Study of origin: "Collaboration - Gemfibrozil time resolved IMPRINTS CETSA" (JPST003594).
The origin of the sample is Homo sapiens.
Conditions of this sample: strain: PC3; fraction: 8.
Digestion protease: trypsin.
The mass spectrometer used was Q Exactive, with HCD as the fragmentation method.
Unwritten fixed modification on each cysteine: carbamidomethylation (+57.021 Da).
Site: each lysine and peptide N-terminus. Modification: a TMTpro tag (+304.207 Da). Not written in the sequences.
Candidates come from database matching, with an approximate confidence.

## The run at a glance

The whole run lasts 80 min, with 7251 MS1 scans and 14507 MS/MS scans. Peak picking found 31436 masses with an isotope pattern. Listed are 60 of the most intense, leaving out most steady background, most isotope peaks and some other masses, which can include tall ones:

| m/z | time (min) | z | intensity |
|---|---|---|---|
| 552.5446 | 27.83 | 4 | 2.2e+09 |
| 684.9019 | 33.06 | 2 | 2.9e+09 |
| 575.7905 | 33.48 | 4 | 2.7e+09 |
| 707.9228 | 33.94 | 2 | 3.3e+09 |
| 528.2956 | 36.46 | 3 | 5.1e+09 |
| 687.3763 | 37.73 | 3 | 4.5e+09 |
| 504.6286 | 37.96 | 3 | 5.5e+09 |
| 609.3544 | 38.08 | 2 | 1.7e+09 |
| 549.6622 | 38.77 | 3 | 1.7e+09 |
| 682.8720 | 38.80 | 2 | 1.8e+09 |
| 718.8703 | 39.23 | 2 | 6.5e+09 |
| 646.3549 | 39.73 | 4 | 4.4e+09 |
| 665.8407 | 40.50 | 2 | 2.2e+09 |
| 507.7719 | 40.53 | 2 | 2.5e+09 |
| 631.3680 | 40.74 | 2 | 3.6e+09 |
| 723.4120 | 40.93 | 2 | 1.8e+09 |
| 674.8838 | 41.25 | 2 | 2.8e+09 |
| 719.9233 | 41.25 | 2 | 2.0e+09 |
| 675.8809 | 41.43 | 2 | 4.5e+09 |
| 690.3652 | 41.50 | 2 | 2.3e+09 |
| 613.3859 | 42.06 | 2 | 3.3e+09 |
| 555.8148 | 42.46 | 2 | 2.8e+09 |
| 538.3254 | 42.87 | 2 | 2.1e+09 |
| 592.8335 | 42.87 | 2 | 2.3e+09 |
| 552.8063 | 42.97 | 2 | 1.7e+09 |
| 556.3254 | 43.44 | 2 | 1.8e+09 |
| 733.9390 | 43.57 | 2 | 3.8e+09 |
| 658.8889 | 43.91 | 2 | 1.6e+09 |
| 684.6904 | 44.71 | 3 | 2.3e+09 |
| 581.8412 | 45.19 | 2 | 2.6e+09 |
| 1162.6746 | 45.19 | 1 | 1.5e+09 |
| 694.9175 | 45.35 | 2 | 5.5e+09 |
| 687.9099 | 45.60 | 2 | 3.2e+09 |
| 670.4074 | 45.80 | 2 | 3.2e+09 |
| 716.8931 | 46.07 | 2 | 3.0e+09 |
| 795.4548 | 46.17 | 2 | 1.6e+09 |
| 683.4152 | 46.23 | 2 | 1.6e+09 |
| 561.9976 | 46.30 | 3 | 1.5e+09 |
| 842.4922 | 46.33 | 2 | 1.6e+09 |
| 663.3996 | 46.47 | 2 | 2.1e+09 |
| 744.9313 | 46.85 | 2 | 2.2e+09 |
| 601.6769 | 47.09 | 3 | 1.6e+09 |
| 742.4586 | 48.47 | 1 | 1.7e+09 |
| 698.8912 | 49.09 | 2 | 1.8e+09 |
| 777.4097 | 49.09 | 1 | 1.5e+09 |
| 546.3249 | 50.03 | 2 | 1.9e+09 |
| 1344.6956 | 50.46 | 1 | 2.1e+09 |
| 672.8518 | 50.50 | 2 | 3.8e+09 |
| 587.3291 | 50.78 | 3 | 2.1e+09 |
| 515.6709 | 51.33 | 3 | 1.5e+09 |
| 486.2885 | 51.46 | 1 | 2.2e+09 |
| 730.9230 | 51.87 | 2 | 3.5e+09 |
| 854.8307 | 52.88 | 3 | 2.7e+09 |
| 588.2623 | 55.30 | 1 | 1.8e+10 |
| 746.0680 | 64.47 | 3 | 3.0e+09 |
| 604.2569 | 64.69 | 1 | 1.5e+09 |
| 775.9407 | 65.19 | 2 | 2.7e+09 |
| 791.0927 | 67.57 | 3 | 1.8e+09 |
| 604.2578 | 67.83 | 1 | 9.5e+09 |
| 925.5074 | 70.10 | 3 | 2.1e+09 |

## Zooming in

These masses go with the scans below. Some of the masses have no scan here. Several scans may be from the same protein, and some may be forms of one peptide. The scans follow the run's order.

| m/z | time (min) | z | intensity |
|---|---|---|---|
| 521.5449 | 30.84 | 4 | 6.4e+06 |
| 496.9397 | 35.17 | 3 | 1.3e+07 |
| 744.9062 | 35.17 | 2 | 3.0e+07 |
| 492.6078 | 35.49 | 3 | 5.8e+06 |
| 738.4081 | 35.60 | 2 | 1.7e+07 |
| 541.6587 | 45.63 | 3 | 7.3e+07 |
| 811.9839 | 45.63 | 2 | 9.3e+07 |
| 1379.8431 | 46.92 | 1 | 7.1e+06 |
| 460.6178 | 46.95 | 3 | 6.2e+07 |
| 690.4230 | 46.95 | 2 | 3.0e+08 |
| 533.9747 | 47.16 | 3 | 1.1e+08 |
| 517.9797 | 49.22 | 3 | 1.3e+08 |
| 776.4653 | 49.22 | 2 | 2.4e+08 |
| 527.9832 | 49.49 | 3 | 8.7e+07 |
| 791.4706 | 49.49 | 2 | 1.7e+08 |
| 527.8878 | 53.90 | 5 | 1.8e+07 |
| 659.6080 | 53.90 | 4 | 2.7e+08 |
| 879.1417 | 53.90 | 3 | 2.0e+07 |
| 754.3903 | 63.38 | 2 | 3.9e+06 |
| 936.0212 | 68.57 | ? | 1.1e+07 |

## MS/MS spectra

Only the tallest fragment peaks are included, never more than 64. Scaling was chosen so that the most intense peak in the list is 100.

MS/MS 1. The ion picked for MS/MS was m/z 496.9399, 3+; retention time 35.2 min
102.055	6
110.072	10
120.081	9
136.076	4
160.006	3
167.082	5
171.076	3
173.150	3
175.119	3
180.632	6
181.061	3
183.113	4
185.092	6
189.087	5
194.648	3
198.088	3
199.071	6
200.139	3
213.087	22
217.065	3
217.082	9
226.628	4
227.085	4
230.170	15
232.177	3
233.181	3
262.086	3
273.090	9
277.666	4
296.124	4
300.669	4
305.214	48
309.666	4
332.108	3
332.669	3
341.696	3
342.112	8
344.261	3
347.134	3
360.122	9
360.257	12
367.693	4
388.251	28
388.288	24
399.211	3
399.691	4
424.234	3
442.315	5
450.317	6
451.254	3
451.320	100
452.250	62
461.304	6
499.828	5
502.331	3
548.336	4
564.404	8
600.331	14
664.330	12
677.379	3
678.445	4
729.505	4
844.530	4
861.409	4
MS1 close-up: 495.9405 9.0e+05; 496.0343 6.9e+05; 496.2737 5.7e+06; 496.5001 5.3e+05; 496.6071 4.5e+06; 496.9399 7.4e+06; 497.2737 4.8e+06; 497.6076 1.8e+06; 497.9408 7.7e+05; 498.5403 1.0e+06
Labelled peaks:
whole tag	305.214
int. PDM[Oxidation]	360.122
y1	451.320
b1	452.250
y2	564.404
b3-CH4SO	600.331
b3	664.330
y3	678.445
b5-CH4SO	861.409
ID: M[Oxidation]PDM[Oxidation]NIK (high)

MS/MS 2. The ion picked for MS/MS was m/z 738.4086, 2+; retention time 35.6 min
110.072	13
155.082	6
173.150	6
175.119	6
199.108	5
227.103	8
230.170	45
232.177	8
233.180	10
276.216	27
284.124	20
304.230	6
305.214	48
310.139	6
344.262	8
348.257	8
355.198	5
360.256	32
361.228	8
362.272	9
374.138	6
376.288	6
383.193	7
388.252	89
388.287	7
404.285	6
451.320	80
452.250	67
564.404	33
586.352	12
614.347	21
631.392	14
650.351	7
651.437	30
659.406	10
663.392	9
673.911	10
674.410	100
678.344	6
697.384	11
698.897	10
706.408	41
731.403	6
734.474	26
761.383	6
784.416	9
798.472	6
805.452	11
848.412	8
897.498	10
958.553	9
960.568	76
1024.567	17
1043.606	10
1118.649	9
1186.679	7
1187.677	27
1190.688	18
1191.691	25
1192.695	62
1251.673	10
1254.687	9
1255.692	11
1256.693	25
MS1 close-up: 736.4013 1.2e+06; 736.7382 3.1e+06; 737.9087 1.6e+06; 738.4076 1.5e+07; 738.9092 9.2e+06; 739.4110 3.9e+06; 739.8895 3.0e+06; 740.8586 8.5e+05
Labelled peaks:
whole tag	305.214
y1	451.320
b1	452.250
y2	564.404
b3-CH4SO	614.347
a3	650.351
y3	651.437
b3	678.344
p-CH4SO²⁺	706.408
y4-CH4SO	734.474
b4-CH4SO	761.383
y4	798.472
b5-CH4SO	848.412
y6-CH4SO	960.568
y6	1024.567
ID: M[Oxidation]PEM[Oxidation]SIK (high)

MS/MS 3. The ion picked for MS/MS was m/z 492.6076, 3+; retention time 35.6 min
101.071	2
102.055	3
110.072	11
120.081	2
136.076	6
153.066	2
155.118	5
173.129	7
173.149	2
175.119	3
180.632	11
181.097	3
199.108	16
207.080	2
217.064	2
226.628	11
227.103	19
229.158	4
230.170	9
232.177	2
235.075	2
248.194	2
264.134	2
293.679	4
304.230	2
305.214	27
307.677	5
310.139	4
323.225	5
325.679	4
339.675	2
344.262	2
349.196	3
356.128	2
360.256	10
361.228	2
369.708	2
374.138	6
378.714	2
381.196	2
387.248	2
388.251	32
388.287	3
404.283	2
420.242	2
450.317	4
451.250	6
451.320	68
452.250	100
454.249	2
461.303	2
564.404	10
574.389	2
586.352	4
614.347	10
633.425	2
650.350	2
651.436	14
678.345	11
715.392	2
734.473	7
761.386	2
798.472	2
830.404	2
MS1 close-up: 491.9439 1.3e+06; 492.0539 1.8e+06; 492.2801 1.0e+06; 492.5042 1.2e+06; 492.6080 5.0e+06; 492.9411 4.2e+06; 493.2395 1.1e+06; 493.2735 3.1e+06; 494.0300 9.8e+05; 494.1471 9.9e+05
The same neutral mass as scan 2, at another charge and at about the same time. The peaks in common include scan 2's b1, b3, y1, y2, y3 and y4.
Labelled peaks:
E immonium	102.055
int. PE-CO	199.108
int. M[Oxidation]S-CO	207.080
int. M[Oxidation]S-H2O	217.064
int. PE	227.103
int. M[Oxidation]S	235.075
whole tag	305.214
int. PEM[Oxidation]-H2O	356.128
int. PEM[Oxidation]	374.138
y1	451.320
b1	452.250
y2	564.404
b3-CH4SO	614.347
y3-H2O	633.425
a3	650.350
y3	651.436
b3	678.345
y4-CH4SO	734.473
b4-CH4SO	761.386
y4	798.472
ID: M[Oxidation]PEM[Oxidation]SIK (high)

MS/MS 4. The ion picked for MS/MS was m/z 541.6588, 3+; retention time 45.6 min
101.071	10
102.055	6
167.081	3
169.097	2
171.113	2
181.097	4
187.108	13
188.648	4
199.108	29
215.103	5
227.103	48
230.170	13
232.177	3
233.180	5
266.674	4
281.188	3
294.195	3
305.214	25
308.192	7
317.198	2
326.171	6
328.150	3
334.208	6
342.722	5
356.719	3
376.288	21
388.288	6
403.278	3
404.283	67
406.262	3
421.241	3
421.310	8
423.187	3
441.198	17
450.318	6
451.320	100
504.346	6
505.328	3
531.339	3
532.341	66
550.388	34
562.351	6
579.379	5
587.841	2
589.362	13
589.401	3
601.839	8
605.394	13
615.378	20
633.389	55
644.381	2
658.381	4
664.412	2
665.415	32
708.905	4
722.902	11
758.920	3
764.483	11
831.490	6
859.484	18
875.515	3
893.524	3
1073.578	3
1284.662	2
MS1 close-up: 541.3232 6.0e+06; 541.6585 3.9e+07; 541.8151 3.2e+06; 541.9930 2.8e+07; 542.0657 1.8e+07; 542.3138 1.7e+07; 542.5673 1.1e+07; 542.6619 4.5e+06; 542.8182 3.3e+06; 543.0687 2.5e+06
Labelled peaks:
Q immonium	101.071
E immonium	102.055
int. TP-CO	171.113
int. TP-H2O	181.097
int. VD-CO	187.108
int. TP	199.108
int. VD	215.103
int. PE	227.103
whole tag	305.214
int. PEV	326.171
int. TPE	328.150
a1	376.288
b1	404.283
int. PEVD	441.198
y1	451.320
a2	504.346
b2	532.341
y2	550.388
y8-NH3²⁺	601.839
a3	605.394
b3-H2O	615.378
b3	633.389
y3	665.415
y4	764.483
a5	831.490
b5	859.484
y5-H2O	875.515
y5	893.524
b7	1073.578
ID: VQTPEVDVK (high)

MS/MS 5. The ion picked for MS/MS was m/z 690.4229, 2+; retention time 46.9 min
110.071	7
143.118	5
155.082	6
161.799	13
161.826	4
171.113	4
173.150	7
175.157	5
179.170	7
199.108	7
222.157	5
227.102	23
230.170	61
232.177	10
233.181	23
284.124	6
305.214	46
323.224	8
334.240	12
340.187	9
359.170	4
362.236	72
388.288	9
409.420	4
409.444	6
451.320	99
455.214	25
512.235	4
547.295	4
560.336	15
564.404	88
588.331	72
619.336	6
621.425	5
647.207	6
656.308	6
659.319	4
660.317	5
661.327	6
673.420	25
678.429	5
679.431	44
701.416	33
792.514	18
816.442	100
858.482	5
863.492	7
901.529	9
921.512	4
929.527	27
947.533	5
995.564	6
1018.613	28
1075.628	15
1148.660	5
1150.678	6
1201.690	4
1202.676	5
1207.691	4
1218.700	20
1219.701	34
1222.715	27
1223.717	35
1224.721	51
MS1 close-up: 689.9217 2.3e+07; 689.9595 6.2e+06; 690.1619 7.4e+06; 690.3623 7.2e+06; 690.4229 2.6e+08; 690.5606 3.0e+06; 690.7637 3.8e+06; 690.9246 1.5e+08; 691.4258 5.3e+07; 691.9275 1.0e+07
Labelled peaks:
int. PE-CO	199.108
int. PE	227.102
whole tag	305.214
a1	334.240
int. PEI	340.187
b1	362.236
y1	451.320
int. PEID	455.214
a3	560.336
y2	564.404
b3	588.331
a4	673.420
y3	679.431
b4	701.416
y4	792.514
b5	816.442
a6	901.529
b6	929.527
y6	1018.613
ID: GPEIDIK (fairly high)

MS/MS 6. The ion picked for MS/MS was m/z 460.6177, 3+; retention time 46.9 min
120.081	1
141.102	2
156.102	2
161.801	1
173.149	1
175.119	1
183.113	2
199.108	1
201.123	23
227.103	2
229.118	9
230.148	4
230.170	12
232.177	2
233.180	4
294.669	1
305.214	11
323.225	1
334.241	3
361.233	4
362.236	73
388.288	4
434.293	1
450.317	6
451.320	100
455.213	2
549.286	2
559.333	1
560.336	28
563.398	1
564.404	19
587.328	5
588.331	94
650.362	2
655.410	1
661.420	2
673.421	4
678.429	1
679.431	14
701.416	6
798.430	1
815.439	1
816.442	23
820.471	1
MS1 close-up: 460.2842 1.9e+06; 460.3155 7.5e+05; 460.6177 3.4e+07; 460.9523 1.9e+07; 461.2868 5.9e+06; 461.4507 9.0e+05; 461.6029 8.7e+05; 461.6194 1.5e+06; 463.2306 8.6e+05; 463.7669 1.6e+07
Same neutral mass as scan 5, at another charge and at about the same time. The peaks in common include that scan's b1, b3, b4, b5, y1, y2 and y3.
Labelled peaks:
int. PE-CO	199.108
int. ID-CO	201.123
int. PE	227.103
int. ID	229.118
whole tag	305.214
a1	334.241
b1	362.236
y1-NH3	434.293
y1	451.320
int. PEID	455.213
a3	560.336
y2	564.404
b3	588.331
y3-H2O	661.420
a4	673.421
y3	679.431
b4	701.416
b5-H2O	798.430
b5	816.442
ID: GPEIDIK (fairly high)

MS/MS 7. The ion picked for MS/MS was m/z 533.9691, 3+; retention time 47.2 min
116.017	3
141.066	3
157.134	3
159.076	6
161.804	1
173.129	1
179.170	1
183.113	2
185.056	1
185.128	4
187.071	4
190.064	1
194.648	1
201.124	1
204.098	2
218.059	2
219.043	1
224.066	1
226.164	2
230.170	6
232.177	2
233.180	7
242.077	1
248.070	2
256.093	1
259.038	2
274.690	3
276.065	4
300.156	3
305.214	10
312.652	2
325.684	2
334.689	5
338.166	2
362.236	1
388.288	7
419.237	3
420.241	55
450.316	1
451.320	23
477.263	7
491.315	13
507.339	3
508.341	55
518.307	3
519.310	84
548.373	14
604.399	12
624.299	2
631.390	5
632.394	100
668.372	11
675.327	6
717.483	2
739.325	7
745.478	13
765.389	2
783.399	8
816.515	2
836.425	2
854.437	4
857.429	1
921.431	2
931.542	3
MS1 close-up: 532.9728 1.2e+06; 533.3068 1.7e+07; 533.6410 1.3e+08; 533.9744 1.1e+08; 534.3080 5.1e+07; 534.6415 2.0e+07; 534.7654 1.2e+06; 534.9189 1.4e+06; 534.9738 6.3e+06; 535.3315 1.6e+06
Labelled peaks:
y1²⁺	226.164
y2²⁺	274.690
whole tag	305.214
b1	362.236
y1	451.320
b2	477.263
y2	548.373
b3	624.299
b4-CH4SO	675.327
b4	739.325
b6-H2O	921.431
ID: GDM[Oxidation]DISLPK (fairly high)

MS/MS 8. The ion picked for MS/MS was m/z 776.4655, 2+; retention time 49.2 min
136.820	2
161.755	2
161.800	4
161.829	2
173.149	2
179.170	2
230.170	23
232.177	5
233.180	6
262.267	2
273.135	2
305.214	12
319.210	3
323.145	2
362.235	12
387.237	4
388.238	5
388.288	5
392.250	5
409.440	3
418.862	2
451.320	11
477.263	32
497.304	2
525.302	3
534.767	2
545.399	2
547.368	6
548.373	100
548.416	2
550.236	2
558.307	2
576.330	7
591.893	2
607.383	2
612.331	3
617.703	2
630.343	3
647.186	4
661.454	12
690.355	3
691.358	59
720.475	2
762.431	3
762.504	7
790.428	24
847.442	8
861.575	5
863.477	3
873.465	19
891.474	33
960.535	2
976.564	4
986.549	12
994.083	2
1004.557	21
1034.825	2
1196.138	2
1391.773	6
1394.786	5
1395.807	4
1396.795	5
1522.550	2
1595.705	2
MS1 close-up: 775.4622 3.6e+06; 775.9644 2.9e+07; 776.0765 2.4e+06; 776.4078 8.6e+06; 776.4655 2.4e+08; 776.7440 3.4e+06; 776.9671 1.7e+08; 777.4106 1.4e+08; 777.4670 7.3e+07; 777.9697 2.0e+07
Labelled peaks:
whole tag	305.214
b1	362.235
y1	451.320
b2	477.263
y2	548.373
b3	576.330
y3	661.454
b4	691.358
a5	762.431
y4	762.504
b5	790.428
y5	861.575
a6	863.477
b6-H2O	873.465
b6	891.474
a7	976.564
b7-H2O	986.549
b7	1004.557
ID: GDVDVTLPK (high)

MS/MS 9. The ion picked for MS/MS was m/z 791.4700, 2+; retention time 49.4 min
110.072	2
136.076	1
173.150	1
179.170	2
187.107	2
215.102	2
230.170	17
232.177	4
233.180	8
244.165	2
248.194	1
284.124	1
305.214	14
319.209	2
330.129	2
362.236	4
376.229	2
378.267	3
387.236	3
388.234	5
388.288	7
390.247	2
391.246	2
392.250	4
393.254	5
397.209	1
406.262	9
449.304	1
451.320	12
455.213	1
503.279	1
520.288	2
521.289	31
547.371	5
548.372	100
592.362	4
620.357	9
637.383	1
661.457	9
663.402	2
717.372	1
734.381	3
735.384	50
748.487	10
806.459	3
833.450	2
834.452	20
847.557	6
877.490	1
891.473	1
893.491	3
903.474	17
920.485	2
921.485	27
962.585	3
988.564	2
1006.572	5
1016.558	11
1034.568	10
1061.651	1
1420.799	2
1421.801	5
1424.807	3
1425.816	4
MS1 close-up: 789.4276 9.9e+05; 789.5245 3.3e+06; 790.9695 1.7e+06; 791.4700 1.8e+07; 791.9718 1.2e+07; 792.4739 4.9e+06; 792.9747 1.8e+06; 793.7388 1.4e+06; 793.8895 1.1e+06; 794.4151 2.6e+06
Labelled peaks:
int. VS	187.107
int. DV	215.102
whole tag	305.214
int. DVD	330.129
a1	378.267
b1	406.262
y1	451.320
b2-H2O	503.279
b2	521.289
y2	548.372
a3	592.362
b3	620.357
y3	661.457
b4-H2O	717.372
b4	735.384
y4	748.487
a5	806.459
b5	834.452
y5	847.557
a6	893.491
b6-H2O	903.474
b6	921.485
y6	962.585
a7	1006.572
b7-H2O	1016.558
b7	1034.568
y7	1061.651
ID: TDVDVSLPK (high)

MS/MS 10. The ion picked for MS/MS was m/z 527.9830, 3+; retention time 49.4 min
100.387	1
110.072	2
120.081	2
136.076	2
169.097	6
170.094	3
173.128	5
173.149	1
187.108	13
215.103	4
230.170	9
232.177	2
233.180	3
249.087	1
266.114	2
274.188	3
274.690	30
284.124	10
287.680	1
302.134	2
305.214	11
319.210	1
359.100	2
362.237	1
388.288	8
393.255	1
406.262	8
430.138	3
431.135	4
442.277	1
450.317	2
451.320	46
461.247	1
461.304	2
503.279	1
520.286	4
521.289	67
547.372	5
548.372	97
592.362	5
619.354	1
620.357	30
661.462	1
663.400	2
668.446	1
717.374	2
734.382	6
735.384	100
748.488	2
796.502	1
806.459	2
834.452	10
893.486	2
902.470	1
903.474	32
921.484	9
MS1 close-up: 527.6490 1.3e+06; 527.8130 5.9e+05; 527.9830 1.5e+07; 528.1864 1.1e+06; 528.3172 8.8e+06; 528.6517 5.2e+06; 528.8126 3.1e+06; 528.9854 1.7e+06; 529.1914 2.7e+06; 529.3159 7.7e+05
Same neutral mass as scan 9, at another charge and at about the same time. The peaks in common include that scan's b3, b4, b5, b6, y1, y2, y3 and y4.
Labelled peaks:
int. VS-H2O	169.097
int. VS	187.108
int. DV	215.103
y2²⁺	274.690
int. DVS-H2O	284.124
int. DVS	302.134
whole tag	305.214
b1	406.262
y1	451.320
b2-H2O	503.279
b2	521.289
y2	548.372
a3	592.362
b3	620.357
y3	661.462
b4-H2O	717.374
b4	735.384
y4	748.488
a5	806.459
b5	834.452
a6	893.486
b6-H2O	903.474
b6	921.484
ID: TDVDVSLPK (high)

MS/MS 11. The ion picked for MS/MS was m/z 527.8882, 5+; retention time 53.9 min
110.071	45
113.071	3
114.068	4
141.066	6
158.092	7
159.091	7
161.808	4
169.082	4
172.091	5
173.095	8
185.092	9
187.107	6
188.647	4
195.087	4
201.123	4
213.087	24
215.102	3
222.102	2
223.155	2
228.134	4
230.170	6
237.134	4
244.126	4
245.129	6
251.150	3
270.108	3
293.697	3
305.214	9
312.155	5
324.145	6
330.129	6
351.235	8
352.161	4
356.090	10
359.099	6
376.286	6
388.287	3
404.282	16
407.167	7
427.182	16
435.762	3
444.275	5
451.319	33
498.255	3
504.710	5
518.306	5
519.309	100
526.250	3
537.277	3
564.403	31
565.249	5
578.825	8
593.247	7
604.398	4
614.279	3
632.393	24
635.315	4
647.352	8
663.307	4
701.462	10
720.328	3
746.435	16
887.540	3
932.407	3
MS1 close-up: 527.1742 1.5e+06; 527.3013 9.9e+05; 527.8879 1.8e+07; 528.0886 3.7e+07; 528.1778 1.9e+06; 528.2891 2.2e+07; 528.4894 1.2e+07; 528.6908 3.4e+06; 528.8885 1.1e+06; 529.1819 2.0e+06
Labelled peaks:
H immonium	110.071
W immonium	159.091
int. PD-CO	185.092
int. DV-CO	187.107
int. HG	195.087
int. PD	213.087
int. DV	215.102
int. HL-CO	223.155
int. IN	228.134
int. VH	237.134
int. HL	251.150
int. GPD	270.108
whole tag	305.214
int. PDV	312.155
int. WH	324.145
int. DVD	330.129
y3²⁺	351.235
int. DVH	352.161
a1	376.286
b1	404.282
int. HGPD	407.167
int. PDVD	427.182
y4-NH3²⁺	435.762
y4²⁺	444.275
y1	451.319
b2	519.309
int. PDVDV	526.250
y2	564.403
y7²⁺	578.825
a3	604.398
b3	632.393
y8²⁺	647.352
int. PDVDVH	663.307
y3	701.462
b4	746.435
y4	887.540
ID: VDINAPDVDVHGPDWHLK (high)

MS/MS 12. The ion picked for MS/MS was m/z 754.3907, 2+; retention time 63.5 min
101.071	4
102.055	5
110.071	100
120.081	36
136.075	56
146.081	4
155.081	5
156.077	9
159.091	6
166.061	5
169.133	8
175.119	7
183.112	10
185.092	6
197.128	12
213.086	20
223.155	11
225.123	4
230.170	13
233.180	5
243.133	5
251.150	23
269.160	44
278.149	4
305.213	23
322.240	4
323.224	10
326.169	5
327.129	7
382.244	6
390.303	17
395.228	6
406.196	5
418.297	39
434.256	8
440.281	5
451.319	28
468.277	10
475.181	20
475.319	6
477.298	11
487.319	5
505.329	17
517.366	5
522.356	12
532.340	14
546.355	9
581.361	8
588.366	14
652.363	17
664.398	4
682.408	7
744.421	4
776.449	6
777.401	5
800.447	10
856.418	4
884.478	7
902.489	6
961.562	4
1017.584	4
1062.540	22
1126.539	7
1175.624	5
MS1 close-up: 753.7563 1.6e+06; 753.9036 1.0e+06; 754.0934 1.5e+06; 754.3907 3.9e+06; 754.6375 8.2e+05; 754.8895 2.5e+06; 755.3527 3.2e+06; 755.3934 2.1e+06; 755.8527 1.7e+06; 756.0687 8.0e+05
Labelled peaks:
H immonium	110.071
F immonium	120.081
y2-H2O	251.150
y2	269.160
whole tag	305.213
y3	382.244
a1	390.303
b1	418.297
int. PDFD	475.181
b2-H2O	487.319
b2	505.329
b3-CH4SO	588.366
b3	652.363
b5-CH4SO	800.447
y7	856.418
b7-CH4SO	1062.540
b7	1126.539
b8-CH4SO	1175.624
ID: ISM[Oxidation]PDFDLHL (high)

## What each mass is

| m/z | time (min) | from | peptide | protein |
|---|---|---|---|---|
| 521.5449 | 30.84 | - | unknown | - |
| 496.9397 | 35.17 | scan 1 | M[Oxidation]PDM[Oxidation]NIK | AHNAK |
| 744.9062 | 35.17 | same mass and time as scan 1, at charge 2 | M[Oxidation]PDM[Oxidation]NIK | AHNAK |
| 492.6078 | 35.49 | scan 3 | M[Oxidation]PEM[Oxidation]SIK | AHNAK |
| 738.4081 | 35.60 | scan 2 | M[Oxidation]PEM[Oxidation]SIK | AHNAK |
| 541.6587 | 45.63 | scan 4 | VQTPEVDVK | AHNAK |
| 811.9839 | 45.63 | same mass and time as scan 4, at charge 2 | VQTPEVDVK | AHNAK |
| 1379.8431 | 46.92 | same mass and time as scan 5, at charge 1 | GPEIDIK | AHNAK (or a close relative) |
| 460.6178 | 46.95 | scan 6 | GPEIDIK | AHNAK (or a close relative) |
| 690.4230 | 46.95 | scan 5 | GPEIDIK | AHNAK (or a close relative) |
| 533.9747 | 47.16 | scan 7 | GDM[Oxidation]DISLPK | AHNAK |
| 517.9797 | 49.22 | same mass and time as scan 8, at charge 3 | GDVDVTLPK | AHNAK |
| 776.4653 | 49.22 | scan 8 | GDVDVTLPK | AHNAK |
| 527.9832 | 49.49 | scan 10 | TDVDVSLPK | AHNAK |
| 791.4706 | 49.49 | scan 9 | TDVDVSLPK | AHNAK |
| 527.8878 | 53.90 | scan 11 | VDINAPDVDVHGPDWHLK | AHNAK |
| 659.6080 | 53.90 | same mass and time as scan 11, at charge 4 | VDINAPDVDVHGPDWHLK | AHNAK |
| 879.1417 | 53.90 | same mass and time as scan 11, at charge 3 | VDINAPDVDVHGPDWHLK | AHNAK |
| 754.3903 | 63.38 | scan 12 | ISM[Oxidation]PDFDLHL | AHNAK |
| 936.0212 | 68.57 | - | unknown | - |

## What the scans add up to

- Scans 1, 2, 3, 4, 5, 6, 7, 8, 9, 10, 11 and 12: 9 peptides of Neuroblast differentiation-associated protein AHNAK (AHNAK, Q09666). These scans cover residues 1441-1447, 1595-1603, 2579-2588, 3364-3372, 3533-3539, 3584-3601, 4416-4422, 4609-4617 and 4737-4745 of its 5890 residues. 1 of the peptides could also come from a close relative.